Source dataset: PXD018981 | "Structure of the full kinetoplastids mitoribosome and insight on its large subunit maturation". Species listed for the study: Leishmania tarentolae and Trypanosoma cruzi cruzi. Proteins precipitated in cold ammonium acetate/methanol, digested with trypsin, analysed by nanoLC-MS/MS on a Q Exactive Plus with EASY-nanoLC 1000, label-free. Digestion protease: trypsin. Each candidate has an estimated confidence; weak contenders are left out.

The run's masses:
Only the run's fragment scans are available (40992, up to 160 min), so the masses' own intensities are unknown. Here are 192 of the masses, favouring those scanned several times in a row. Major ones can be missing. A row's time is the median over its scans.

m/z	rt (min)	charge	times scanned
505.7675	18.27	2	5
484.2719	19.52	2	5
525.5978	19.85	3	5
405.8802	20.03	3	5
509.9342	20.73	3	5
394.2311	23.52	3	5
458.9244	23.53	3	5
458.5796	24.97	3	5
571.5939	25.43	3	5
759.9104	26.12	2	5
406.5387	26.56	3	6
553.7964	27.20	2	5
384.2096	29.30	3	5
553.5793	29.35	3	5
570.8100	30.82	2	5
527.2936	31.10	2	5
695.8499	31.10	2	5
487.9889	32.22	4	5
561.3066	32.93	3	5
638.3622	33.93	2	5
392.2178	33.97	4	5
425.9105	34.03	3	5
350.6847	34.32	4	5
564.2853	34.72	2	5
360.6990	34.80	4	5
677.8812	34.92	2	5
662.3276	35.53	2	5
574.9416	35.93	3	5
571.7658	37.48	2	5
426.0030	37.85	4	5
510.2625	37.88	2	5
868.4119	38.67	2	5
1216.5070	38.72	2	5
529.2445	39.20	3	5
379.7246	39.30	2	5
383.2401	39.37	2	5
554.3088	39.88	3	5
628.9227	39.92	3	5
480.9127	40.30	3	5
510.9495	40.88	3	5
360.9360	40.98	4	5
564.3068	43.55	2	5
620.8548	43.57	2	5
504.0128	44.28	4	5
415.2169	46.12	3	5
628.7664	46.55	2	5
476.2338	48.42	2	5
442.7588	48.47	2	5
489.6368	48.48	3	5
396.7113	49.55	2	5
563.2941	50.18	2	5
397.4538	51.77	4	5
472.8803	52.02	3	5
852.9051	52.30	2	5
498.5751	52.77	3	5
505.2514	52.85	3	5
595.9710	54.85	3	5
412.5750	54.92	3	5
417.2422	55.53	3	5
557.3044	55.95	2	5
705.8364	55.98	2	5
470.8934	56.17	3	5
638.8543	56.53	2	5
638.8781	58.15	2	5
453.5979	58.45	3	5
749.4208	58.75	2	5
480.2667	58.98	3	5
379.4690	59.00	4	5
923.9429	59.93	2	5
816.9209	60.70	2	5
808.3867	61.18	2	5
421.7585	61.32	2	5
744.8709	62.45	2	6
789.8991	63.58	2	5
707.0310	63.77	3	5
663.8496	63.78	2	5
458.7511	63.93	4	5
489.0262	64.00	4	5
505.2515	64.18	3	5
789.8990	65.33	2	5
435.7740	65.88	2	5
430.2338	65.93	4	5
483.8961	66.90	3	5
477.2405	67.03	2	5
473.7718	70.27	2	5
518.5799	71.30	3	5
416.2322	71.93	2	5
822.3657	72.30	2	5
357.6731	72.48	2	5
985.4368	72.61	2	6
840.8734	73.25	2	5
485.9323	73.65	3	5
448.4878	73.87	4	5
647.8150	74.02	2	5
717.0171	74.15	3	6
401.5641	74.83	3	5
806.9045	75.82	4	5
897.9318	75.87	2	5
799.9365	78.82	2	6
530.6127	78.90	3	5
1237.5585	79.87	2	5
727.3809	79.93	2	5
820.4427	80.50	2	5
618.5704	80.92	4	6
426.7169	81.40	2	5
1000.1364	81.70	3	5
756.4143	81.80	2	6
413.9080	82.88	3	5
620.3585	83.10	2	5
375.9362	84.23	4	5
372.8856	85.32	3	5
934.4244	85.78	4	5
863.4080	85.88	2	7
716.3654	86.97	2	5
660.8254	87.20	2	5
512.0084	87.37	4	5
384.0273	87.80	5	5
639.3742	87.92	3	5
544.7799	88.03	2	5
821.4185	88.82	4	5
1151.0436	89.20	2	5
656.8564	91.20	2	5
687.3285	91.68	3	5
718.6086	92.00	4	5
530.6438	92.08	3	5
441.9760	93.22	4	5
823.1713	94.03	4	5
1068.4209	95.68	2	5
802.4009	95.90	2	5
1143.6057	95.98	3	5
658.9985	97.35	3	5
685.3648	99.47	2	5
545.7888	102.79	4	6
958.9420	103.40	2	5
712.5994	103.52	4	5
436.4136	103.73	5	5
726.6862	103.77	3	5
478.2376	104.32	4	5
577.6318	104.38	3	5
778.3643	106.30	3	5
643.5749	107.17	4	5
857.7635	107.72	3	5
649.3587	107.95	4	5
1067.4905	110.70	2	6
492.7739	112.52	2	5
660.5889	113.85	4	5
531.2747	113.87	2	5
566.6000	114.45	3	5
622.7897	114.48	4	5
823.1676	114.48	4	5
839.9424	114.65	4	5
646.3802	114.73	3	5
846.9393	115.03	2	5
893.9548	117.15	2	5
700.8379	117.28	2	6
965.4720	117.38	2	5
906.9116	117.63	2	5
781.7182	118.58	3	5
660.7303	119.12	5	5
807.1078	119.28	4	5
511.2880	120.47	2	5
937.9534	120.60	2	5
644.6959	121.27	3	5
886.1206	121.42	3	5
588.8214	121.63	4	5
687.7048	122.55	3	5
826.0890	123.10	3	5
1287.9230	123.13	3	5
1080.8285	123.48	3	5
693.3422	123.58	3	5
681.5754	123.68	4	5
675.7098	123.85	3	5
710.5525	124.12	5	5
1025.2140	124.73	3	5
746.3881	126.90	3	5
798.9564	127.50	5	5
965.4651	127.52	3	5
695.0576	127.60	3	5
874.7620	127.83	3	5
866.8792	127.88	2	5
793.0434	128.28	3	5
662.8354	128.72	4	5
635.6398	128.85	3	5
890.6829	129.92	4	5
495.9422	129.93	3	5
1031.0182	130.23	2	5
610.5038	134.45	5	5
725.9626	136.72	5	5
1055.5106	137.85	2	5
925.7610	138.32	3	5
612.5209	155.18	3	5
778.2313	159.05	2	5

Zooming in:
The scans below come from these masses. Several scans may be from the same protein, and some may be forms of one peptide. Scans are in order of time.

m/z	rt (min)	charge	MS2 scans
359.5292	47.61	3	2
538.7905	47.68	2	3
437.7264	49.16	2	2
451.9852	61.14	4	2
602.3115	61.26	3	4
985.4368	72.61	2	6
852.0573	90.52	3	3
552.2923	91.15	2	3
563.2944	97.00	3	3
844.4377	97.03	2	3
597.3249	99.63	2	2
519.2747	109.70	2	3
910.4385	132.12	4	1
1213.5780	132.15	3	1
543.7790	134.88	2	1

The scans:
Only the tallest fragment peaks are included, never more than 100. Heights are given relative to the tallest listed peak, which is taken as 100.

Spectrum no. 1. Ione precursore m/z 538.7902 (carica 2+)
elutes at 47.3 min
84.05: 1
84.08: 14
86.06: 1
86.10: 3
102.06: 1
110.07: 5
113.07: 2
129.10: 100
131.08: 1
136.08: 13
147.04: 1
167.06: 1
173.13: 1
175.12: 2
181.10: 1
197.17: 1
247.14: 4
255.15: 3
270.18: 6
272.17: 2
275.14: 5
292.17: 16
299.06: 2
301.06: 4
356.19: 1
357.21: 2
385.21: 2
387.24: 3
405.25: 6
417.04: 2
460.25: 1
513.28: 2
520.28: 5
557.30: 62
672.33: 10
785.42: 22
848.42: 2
Peak labels: 84.08 K-NH3 immonium, 86.10 L/I immonium, 136.08 Y immonium, 175.12 y1, 255.15 y2-NH3, 272.17 y2, 275.14 b2-NH3, 292.17 b2, 357.21 internal KLD, 387.24 b3-H2O, 405.25 b3, 460.25 y4, 520.28 b4, 557.30 y5, 672.33 y6, 785.42 y7
Likeliest peptide: YKLDPSTPR
Assignment confidence: high, 99%
Runners-up: -

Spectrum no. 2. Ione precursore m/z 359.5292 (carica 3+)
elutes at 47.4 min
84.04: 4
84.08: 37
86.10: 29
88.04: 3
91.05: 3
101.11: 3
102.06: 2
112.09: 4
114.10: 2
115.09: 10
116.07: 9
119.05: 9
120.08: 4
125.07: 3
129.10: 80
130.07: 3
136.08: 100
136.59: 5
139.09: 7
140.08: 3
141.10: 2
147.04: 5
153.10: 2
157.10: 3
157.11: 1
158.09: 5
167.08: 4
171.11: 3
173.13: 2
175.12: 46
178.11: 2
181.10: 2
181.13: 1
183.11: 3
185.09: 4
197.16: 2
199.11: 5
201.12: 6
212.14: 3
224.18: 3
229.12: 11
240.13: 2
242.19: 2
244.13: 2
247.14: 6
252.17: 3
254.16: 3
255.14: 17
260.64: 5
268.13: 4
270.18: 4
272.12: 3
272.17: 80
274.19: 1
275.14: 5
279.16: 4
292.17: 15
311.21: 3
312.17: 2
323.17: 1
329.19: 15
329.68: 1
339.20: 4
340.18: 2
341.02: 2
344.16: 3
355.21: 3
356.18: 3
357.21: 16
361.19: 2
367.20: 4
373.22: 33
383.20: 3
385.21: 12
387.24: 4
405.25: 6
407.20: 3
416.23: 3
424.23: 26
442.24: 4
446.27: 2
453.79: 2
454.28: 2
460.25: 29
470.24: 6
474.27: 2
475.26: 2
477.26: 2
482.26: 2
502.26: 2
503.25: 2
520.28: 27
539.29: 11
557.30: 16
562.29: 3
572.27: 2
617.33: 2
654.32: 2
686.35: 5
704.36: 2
The same neutral mass as scan 1, at another charge and at about the same time. Shared peaks include that scan's b2, b3, b4, y1, y2, y4 and y5.
Peak labels: 84.08 K-NH3 immonium, 86.10 L/I immonium, 88.04 D immonium, 101.11 K immonium, 112.09 R-NH3 immonium, 136.08 Y immonium, 136.59 y2++, 157.10 internal PS-CO, 157.11 y1-H2O, 158.09 y1-NH3, 167.08 internal PS-H2O, 171.11 internal TP-CO, 175.12 y1, 178.11 y3-H2O++, 181.10 internal TP-H2O, 185.09 internal PS, 199.11 internal TP, 201.12 internal LD-CO, 229.12 internal LD, 242.19 internal KL, 254.16 y2-H2O, 255.14 y2-NH3, 260.64 b4++, 272.17 y2, 275.14 b2-NH3, 279.16 y5++, 292.17 b2, 355.21 y3-H2O, 357.21 internal KLD, 373.22 y3, 387.24 b3-H2O, 405.25 b3, 442.24 y4-H2O, 460.25 y4, 503.25 b4-NH3, 520.28 b4, 539.29 y5-H2O, 557.30 y5, 617.33 b5, 654.32 y6-H2O, 686.35 b6-H2O, 704.36 b6
Likeliest peptide: YKLDPSTPR
Assignment confidence: fairly high, 95%
Runners-up: -

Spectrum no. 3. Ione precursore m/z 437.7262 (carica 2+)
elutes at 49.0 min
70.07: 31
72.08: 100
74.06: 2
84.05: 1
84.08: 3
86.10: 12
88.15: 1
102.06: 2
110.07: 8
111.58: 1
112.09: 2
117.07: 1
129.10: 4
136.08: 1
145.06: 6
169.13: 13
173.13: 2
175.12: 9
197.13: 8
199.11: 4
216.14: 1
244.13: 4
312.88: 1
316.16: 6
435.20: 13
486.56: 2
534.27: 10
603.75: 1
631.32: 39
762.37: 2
Peak labels: 70.07 P immonium, 72.08 V immonium, 84.05 E-H2O immonium, 102.06 E immonium, 112.09 R-NH3 immonium, 117.07 a2, 145.06 b2, 169.13 internal VP-CO, 175.12 y1, 197.13 internal VP, 216.14 a3, 244.13 b3, 316.16 y5++, 435.20 y3, 534.27 y4, 631.32 y5
Likeliest peptide: SGVPVMER
Assignment confidence: high, 99%
Runners-up: -

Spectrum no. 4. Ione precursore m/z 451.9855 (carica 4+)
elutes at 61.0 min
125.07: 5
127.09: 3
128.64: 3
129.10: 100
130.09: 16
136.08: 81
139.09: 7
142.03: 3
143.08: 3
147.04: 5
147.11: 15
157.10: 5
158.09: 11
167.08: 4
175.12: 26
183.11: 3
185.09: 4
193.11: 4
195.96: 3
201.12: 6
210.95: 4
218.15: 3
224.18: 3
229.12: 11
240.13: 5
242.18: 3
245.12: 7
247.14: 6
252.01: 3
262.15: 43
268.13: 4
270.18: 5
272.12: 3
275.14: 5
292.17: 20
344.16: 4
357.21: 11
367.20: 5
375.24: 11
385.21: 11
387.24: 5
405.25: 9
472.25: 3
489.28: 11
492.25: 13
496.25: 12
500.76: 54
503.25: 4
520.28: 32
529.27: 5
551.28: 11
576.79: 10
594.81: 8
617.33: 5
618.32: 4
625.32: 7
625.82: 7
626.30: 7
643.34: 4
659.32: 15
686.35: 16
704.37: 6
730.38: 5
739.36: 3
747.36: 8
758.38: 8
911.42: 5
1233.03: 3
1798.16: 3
Against scan 1, the neutral mass is about 728.35 Da heavier. The peaks in common include scan 1's b2, b3, b4 and y1.
Peak labels: 136.08 Y immonium, 157.10 internal PS-CO, 158.09 y1-NH3, 167.08 internal PS-H2O, 175.12 y1, 183.11 internal IS-H2O, 185.09 internal PS, 201.12 internal IS, 229.12 internal LD, 245.12 y2-NH3, 262.15 y2, 275.14 b2-NH3, 292.17 b2, 357.21 internal KLD, 375.24 y3, 387.24 b3-H2O, 405.25 b3, 472.25 y4-NH3, 489.28 y4, 492.25 y8-NH3++, 500.76 y8++, 503.25 b4-NH3, 520.28 b4, 551.28 y9++, 594.81 y10++, 617.33 b5, 618.32 y5, 643.34 y11++, 686.35 b6-H2O, 704.37 b6, 747.36 y6
Likeliest peptide: YKLDPSTPREENISR
Assignment confidence: high, 98%
Runners-up: -

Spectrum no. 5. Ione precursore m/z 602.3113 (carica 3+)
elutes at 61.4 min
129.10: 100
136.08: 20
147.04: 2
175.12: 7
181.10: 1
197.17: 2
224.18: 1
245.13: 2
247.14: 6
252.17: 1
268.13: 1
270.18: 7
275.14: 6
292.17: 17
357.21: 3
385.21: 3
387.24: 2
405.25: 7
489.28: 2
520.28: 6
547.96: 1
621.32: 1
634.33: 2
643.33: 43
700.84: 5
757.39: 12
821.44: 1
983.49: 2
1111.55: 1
The same neutral mass as scan 4, at another charge and at about the same time. The peaks in common include scan 4's b2, b3, b4, y1, y4 and y11++.
Peak labels: 136.08 Y immonium, 175.12 y1, 245.13 y2-NH3, 275.14 b2-NH3, 292.17 b2, 357.21 internal KLD, 387.24 b3-H2O, 405.25 b3, 489.28 y4, 520.28 b4, 547.96 y14+++, 634.33 y11-H2O++, 643.33 y11++, 700.84 y12++, 757.39 y13++, 821.44 y14++, 983.49 y8-NH3
Likeliest peptide: YKLDPSTPREENISR
Assignment confidence: fairly high, 90%
Runners-up: -

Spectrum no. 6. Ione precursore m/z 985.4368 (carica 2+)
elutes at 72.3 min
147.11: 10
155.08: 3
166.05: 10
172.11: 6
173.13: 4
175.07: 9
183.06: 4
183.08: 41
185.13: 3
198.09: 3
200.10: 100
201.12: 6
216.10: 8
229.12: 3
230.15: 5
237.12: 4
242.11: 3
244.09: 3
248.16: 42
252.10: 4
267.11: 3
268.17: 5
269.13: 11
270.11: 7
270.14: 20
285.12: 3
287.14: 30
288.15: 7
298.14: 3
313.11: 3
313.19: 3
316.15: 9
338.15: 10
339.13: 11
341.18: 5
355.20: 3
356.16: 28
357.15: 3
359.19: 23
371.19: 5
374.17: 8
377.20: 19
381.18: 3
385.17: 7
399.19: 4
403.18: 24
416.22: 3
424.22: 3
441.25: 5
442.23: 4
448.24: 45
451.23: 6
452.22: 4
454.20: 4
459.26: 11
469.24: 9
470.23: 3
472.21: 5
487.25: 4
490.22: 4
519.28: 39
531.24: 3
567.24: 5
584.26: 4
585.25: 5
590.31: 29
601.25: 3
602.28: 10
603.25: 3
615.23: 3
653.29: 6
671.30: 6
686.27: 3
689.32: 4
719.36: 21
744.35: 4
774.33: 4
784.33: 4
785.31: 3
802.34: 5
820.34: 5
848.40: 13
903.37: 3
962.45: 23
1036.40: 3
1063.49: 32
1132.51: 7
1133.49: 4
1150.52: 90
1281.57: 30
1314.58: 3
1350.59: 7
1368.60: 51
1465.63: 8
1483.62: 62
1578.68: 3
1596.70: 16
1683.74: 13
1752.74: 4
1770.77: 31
Peak labels: 147.11 y1, 172.11 a2, 173.13 internal SL-CO, 175.07 internal SS, 183.08 b2-NH3, 198.09 internal QS-H2O, 200.10 b2, 201.12 internal SL, 216.10 internal QS, 229.12 internal LD, 230.15 y2-H2O, 244.09 internal NE, 248.16 y2, 269.13 b3-H2O, 270.11 b3-NH3, 270.14 internal SSL-H2O, 287.14 b3, 288.15 internal SSL, 298.14 internal SLD-H2O, 316.15 internal SLD, 356.16 b4-H2O, 359.19 y3-H2O, 374.17 b4, 377.20 y3, 403.18 internal SSLD, 416.22 internal QSSL, 448.24 y4, 459.26 a5, 469.24 b5-H2O, 470.23 b5-NH3, 487.25 b5, 519.28 y5, 584.26 b6-H2O, 585.25 b6-NH3, 590.31 y6, 602.28 b6, 671.30 b7-H2O, 689.32 b7, 719.36 y7, 802.34 b8-H2O, 820.34 b8, 848.40 y8, 962.45 y9, 1063.49 y10, 1132.51 y11-H2O, 1133.49 y11-NH3, 1150.52 y11, 1281.57 y12, 1350.59 y13-H2O, 1368.60 y13, 1483.62 y14, 1596.70 y15, 1683.74 y16, 1770.77 y17
Likeliest peptide: AQSSLDSMSTNEEAAAETK
Assignment confidence: high, 99%
Runners-up: -

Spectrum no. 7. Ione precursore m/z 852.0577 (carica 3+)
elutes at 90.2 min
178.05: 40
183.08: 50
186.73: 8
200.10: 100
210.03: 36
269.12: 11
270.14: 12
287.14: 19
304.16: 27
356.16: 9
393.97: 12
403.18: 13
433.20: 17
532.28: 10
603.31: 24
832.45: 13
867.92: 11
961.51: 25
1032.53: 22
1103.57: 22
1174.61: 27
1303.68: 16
Relative to scan 6, this peptide measures about 584.29 Da heavier. Shared peaks include that scan's b2 and b3. Moved by the same mass: scan 6's y2 to 832.45 (y7 here), y3 to 961.51 (y8 here), y4 to 1032.53 (y9 here), y5 to 1103.57 (y10 here), y6 to 1174.61 (y11 here).
Peak labels: 183.08 b2-NH3, 200.10 b2, 269.12 b3-H2O, 287.14 b3, 304.16 y2, 356.16 b4-H2O, 403.18 internal SSLD, 433.20 y3, 532.28 y4, 603.31 y5, 832.45 y7, 867.92 y16++, 961.51 y8, 1032.53 y9, 1103.57 y10, 1174.61 y11
Likeliest peptide: AQSSLDSMSTNEEAAAETKAVEER
Assignment confidence: high, 99%
Runners-up: -

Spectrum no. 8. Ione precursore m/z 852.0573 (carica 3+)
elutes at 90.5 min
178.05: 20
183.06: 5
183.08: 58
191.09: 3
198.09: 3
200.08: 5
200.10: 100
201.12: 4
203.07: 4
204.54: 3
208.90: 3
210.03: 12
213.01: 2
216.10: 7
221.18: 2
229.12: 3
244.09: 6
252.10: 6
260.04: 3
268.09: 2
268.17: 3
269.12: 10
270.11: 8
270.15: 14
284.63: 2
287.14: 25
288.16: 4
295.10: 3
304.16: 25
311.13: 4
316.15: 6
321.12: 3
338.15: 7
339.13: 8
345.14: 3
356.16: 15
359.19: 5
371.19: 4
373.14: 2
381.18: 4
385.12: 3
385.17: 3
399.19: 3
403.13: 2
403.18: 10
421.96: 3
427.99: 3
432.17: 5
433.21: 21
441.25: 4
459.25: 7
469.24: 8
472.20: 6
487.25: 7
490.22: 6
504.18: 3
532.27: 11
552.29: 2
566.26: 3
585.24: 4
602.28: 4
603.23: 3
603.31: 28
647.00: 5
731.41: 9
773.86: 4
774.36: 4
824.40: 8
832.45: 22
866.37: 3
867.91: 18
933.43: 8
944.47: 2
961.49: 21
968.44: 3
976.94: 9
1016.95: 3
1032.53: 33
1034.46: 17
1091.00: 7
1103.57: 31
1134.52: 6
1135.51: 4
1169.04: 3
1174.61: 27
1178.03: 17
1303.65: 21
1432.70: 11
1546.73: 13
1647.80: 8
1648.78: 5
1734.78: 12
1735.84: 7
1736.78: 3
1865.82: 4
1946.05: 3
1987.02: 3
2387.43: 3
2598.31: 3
The same precursor as scan 7 and at about the same time. The peaks in common include scan 7's y4, y5, y7, y8, y9, y10, y11 and y16++.
Peak labels: 183.08 b2-NH3, 198.09 internal QS-H2O, 200.10 b2, 201.12 internal SL, 203.07 internal DS, 216.10 internal QS, 229.12 internal LD, 244.09 internal NE, 269.12 b3-H2O, 270.11 b3-NH3, 270.15 internal SSL-H2O, 287.14 b3, 288.16 internal SSL, 304.16 y2, 316.15 internal SLD, 345.14 internal TNE, 356.16 b4-H2O, 359.19 internal ETK, 373.14 internal NEE, 403.18 internal SSLD, 432.17 internal STNE, 433.21 y3, 459.25 a5, 469.24 b5-H2O, 487.25 b5, 532.27 y4, 552.29 y10++, 585.24 b6-NH3, 602.28 b6, 603.31 y5, 731.41 y6, 773.86 y14++, 774.36 y14++ isotope, 824.40 y15++, 832.45 y7, 867.91 y16++, 933.43 y17++, 944.47 y8-NH3, 961.49 y8, 968.44 y18-NH3++, 976.94 y18++, 1032.53 y9, 1034.46 y19++, 1091.00 y20++, 1103.57 y10, 1134.52 y21++, 1169.04 y22-H2O++, 1174.61 y11, 1178.03 y22++, 1303.65 y12, 1432.70 y13, 1546.73 y14, 1647.80 y15
Likeliest peptide: AQSSLDSMSTNEEAAAETKAVEER
Assignment confidence: high, 99%
Runners-up: -

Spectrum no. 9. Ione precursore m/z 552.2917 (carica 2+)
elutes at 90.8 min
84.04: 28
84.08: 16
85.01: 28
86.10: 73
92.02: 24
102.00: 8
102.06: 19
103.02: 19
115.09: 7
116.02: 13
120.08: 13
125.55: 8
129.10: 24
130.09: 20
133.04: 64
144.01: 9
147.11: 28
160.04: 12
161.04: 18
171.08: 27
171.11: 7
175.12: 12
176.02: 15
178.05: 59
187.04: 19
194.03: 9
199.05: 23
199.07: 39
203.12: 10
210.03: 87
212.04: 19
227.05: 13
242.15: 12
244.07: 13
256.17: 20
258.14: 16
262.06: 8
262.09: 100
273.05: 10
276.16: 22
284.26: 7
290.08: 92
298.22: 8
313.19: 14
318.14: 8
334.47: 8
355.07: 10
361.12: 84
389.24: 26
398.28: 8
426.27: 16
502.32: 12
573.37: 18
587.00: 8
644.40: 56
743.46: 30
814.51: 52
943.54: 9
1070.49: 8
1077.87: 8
Peak labels: 84.04 E-H2O immonium, 84.08 K-NH3 immonium, 86.10 L/I immonium, 102.06 E immonium, 129.10 y1-H2O, 130.09 y1-NH3, 133.04 a1, 147.11 y1, 171.11 internal AV, 242.15 internal AVA, 256.17 internal AAL, 258.14 y2-H2O, 262.09 a2, 276.16 y2, 290.08 b2, 313.19 internal AVAA, 361.12 b3, 389.24 y3, 502.32 y4, 573.37 y5, 644.40 y6, 743.46 y7, 814.51 y8, 943.54 y9
Likeliest peptide: C[+57.0215]EAVAALLEK
Assignment confidence: high, 99%
Runners-up: -

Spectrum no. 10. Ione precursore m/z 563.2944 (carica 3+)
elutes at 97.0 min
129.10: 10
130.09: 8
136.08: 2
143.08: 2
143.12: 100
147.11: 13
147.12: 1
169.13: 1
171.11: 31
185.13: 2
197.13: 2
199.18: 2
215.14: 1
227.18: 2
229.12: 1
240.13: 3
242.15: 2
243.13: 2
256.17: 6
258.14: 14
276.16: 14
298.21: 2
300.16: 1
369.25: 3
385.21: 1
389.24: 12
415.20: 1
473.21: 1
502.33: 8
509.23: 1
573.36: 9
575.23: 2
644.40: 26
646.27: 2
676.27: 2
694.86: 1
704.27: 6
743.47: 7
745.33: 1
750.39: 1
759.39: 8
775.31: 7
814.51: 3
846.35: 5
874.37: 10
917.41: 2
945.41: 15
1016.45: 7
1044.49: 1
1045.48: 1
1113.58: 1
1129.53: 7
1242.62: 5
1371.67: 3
Against scan 9, the neutral mass is about 584.29 Da heavier. The peaks in common include scan 9's y1, y2, y3, y4, y5, y6, y7 and y8. Shifted by that mass: that scan's b2 to 874.37 (b7 here), b3 to 945.41 (b8 here).
Peak labels: 129.10 y1-H2O, 130.09 y1-NH3, 143.08 internal AA, 143.12 a2, 147.11 y1, 171.11 b2, 185.13 internal AL, 199.18 internal LL-CO, 215.14 internal LE-CO, 227.18 internal LL, 229.12 internal VE, 242.15 internal AVA, 243.13 internal LE, 256.17 internal AAL, 258.14 y2-H2O, 276.16 y2, 298.21 internal ALL, 300.16 b3, 369.25 internal AALL, 389.24 y3, 415.20 internal EER, 473.21 b8++, 502.33 y4, 573.36 y5, 575.23 internal EERC[+57.0215], 644.40 y6, 694.86 y12++, 743.47 y7, 745.33 b6, 759.39 y13++, 814.51 y8, 874.37 b7, 917.41 a8, 945.41 b8
Likeliest peptide: AVEERC[+57.0215]EAVAALLEK
Assignment confidence: high, 99%
Runners-up: -

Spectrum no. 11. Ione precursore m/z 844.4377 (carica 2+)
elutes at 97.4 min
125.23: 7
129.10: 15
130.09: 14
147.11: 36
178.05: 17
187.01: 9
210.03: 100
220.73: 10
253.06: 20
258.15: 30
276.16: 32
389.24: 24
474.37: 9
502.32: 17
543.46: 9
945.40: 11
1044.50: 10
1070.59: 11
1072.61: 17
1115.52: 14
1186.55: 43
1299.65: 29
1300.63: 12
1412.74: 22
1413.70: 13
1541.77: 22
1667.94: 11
Same neutral mass as scan 10, at another charge and at about the same time. Recurring here: scan 10's b8, y1, y2, y3 and y4.
Peak labels: 129.10 y1-H2O, 130.09 y1-NH3, 147.11 y1, 258.15 y2-H2O, 276.16 y2, 389.24 y3, 502.32 y4, 945.40 b8, 1115.52 b10, 1186.55 b11, 1299.65 b12, 1412.74 b13, 1541.77 b14
Likeliest peptide: AVEERC[+57.0215]EAVAALLEK
Assignment confidence: fairly high, 90%
Runners-up: -

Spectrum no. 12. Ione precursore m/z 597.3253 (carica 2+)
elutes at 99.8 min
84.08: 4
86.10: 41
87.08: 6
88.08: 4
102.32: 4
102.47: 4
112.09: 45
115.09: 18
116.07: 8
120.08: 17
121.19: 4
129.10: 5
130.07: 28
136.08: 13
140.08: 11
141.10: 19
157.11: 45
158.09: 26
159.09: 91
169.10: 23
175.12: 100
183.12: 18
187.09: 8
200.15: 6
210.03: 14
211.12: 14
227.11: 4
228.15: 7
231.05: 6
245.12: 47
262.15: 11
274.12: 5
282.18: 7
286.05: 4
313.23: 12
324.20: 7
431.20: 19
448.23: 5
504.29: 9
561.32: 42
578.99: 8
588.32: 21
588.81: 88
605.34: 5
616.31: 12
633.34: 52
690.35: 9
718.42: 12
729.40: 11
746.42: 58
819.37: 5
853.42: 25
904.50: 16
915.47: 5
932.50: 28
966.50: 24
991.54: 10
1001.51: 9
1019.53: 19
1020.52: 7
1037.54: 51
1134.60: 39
Peak labels: 86.10 L/I immonium, 112.09 R-NH3 immonium, 136.08 Y immonium, 157.11 y1-H2O, 158.09 y1-NH3, 159.09 W immonium, 175.12 y1, 200.15 a2, 211.12 b2-NH3, 228.15 b2, 245.12 y2-NH3, 262.15 y2, 274.12 internal WS, 313.23 a3, 324.20 b3-NH3, 431.20 y3-NH3, 448.23 y3, 504.29 b4, 561.32 y4, 588.32 precursor-H2O++, 588.81 precursor-NH3++, 605.34 a5, 616.31 b5-NH3, 633.34 b5, 690.35 y5, 718.42 a6, 729.40 b6-NH3, 746.42 b6, 853.42 y6, 904.50 a7, 915.47 b7-NH3, 932.50 b7, 966.50 y7, 991.54 a8, 1001.51 b8-H2O, 1019.53 b8, 1020.52 y8-NH3, 1037.54 y8
Likeliest peptide: RAIYELWSR
Assignment confidence: high, 99%
Runners-up: -

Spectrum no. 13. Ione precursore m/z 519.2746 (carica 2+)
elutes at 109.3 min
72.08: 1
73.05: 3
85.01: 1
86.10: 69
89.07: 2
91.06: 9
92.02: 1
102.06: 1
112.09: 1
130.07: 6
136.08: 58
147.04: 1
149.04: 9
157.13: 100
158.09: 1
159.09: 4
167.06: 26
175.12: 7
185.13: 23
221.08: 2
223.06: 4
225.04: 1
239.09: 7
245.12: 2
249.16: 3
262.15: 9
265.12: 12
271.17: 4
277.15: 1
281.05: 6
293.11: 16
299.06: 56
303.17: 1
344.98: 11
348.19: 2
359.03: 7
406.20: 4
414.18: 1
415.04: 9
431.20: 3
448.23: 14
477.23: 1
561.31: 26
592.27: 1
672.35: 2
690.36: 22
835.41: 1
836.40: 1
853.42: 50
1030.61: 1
Compared with scan 12, the neutral mass is about 156.10 Da lighter. Shared peaks include scan 12's y1, y2, y3, y4, y5 and y6. Shifted by that mass: that scan's b4 to 348.19 (b3 here), b5 to 477.23 (b4 here).
Peak labels: 86.10 L/I immonium, 102.06 E immonium, 112.09 R-NH3 immonium, 136.08 Y immonium, 157.13 a2, 158.09 y1-NH3, 159.09 W immonium, 175.12 y1, 185.13 b2, 245.12 y2-NH3, 249.16 internal IY-CO, 262.15 y2, 265.12 internal YE-CO, 277.15 internal IY, 293.11 internal YE, 348.19 b3, 406.20 internal IYE, 431.20 y3-NH3, 448.23 y3, 477.23 b4, 561.31 y4, 592.27 internal YELW, 672.35 y5-H2O, 690.36 y5, 835.41 y6-H2O, 836.40 y6-NH3, 853.42 y6
Likeliest peptide: AIYELWSR
Assignment confidence: high, 99%
Runners-up: -

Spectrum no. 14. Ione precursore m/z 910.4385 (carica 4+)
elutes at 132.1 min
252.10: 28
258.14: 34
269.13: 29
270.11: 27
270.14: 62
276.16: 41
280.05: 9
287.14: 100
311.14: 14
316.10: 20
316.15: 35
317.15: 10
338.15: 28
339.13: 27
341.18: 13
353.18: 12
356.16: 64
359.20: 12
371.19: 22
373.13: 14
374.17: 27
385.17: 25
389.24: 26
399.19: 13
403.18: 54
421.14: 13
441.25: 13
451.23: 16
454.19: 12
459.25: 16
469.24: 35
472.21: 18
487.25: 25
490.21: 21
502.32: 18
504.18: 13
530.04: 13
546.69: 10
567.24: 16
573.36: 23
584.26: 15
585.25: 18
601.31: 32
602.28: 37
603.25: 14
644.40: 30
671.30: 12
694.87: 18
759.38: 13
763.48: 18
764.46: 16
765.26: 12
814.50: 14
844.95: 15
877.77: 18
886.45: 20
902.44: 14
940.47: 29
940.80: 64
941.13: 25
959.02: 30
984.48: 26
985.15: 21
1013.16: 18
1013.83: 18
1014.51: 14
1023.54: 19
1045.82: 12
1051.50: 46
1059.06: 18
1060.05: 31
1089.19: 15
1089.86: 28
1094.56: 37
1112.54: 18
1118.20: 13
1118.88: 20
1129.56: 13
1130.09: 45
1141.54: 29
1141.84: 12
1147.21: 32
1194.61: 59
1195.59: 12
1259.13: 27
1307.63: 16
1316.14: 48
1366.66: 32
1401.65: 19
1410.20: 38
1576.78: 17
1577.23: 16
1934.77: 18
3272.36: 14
Relative to scan 8, the neutral mass is about 1084.57 Da heavier. Recurring here: that scan's b3, b5 and b6. Moved by the same mass, divided by the ion's charge: that scan's y10++ to 1094.56 (y20++ here), y14++ to 1316.14 (y24++ here), y15++ to 1366.66 (y25++ here), y16++ to 1410.20 (y26++ here).
Peak labels: 258.14 y2-H2O, 269.13 b3-H2O, 270.11 b3-NH3, 276.16 y2, 287.14 b3, 316.15 internal SLD, 356.16 b4-H2O, 371.19 internal EAVA, 373.13 internal NEE, 374.17 b4, 389.24 y3, 403.18 internal SSLD, 421.14 internal DSMS, 459.25 a5, 469.24 b5-H2O, 487.25 b5, 502.32 y4, 573.36 y5, 584.26 b6-H2O, 585.25 b6-NH3, 602.28 b6, 644.40 y6, 671.30 b7-H2O, 694.87 y12++, 759.38 y13++, 814.50 y8, 877.77 y24+++, 940.47 y26+++, 940.80 y26+++ isotope, 959.02 y17++, 1013.16 y28+++, 1014.51 y18-H2O++, 1023.54 y18++, 1051.50 y29+++, 1059.06 y19++, 1089.19 y30+++, 1094.56 y20++, 1118.20 y31+++, 1130.09 y21++, 1147.21 y32+++, 1194.61 y22++, 1259.13 y23++, 1307.63 y24-NH3++, 1316.14 y24++, 1366.66 y25++, 1410.20 y26++
Likeliest peptide: AQSSLDSMSTNEEAAAETKAVEERC[+57.0215]EAVAALLEK
Assignment confidence: high, 99%
Runners-up: -

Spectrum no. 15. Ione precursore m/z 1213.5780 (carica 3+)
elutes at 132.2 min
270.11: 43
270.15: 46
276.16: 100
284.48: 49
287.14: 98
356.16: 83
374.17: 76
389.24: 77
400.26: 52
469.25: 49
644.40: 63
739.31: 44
The same neutral mass as scan 14, in a different charge state and at about the same time. Shared peaks include scan 14's b3, b4, y2, y3 and y6.
Peak labels: 276.16 y2, 287.14 b3, 356.16 b4-H2O, 374.17 b4, 389.24 y3, 400.26 internal TKAV, 469.25 b5-H2O, 644.40 y6
Likeliest peptide: AQSSLDSMSTNEEAAAETKAVEERC[+57.0215]EAVAALLEK
Assignment confidence: low, 60%
Runners-up: -

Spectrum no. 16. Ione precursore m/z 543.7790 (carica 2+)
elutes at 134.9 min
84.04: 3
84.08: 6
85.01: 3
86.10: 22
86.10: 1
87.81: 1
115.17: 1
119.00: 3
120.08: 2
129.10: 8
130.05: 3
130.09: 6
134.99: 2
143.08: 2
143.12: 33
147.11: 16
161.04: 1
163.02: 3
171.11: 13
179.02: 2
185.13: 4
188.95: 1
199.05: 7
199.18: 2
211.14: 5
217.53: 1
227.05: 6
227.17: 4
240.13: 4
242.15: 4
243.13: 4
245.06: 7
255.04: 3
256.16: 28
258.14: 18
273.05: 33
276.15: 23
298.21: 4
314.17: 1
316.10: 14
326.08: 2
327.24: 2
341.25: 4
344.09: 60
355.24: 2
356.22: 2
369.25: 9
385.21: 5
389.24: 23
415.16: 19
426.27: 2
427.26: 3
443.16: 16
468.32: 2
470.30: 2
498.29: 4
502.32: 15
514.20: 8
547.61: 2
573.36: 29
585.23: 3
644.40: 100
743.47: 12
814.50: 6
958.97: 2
Relative to scan 9, this peptide measures about 17.03 Da lighter. Recurring here: that scan's y1, y2, y3, y4, y5, y6, y7 and y8. Shifted by that mass: scan 9's b2 to 273.05, b3 to 344.09.
Peak labels: 84.04 E-H2O immonium, 84.08 K-NH3 immonium, 86.10 L/I immonium, 129.10 y1-H2O, 130.09 y1-NH3, 143.08 internal AA, 143.12 internal AV-CO, 147.11 y1, 171.11 internal AV, 185.13 internal AL, 199.18 internal LL-CO, 227.17 internal LL, 242.15 internal AVA, 243.13 internal LE, 245.06 a2, 255.04 b2-H2O, 256.16 internal AAL, 258.14 y2-H2O, 273.05 b2, 276.15 y2, 298.21 internal ALL, 316.10 a3, 326.08 b3-H2O, 344.09 b3, 355.24 internal VAAL, 369.25 internal AALL, 389.24 y3, 415.16 a4, 427.26 internal ALLE, 443.16 b4, 502.32 y4, 514.20 b5, 573.36 y5, 585.23 b6, 644.40 y6, 743.47 y7, 814.50 y8
Likeliest peptide: C[+39.9949]EAVAALLEK
Assignment confidence: medium, 75%
Runners-up: -

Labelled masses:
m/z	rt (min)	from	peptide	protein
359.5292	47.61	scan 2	YKLDPSTPR	Uncharacterized protein (A0A640KM97)
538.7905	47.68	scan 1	YKLDPSTPR	Uncharacterized protein (A0A640KM97)
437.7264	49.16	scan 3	SGVPVMER	Uncharacterized protein (A0A640KM97)
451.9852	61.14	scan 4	YKLDPSTPREENISR	Uncharacterized protein (A0A640KM97)
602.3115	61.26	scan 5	YKLDPSTPREENISR	Uncharacterized protein (A0A640KM97)
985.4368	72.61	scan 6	AQSSLDSMSTNEEAAAETK	Uncharacterized protein (A0A640KM97)
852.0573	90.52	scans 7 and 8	AQSSLDSMSTNEEAAAETKAVEER	Uncharacterized protein (A0A640KM97)
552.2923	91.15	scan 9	C[+57.0215]EAVAALLEK	Uncharacterized protein (A0A640KM97)
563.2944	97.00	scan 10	AVEERC[+57.0215]EAVAALLEK	Uncharacterized protein (A0A640KM97)
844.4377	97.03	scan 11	AVEERC[+57.0215]EAVAALLEK	Uncharacterized protein (A0A640KM97)
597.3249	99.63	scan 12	RAIYELWSR	Uncharacterized protein (A0A640KM97)
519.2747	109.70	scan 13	AIYELWSR	Uncharacterized protein (A0A640KM97)
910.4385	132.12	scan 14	AQSSLDSMSTNEEAAAETKAVEERC[+57.0215]EAVAALLEK	Uncharacterized protein (A0A640KM97)
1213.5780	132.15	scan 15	AQSSLDSMSTNEEAAAETKAVEERC[+57.0215]EAVAALLEK (uncertain)	Uncharacterized protein (A0A640KM97), if the peptide is right
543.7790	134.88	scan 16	C[+39.9949]EAVAALLEK (uncertain)	Uncharacterized protein (A0A640KM97), if the peptide is right

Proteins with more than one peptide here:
- Scans 1, 2, 3, 4, 5, 6, 7, 8, 9, 10, 11, 12, 13 and 14: 10 peptides of Uncharacterized protein (LtaPh_2822600, A0A640KM97). These scans cover residues 81-88, 94-102 and 110-158 of its 330 residues. Scans 15 and 16 may belong here too.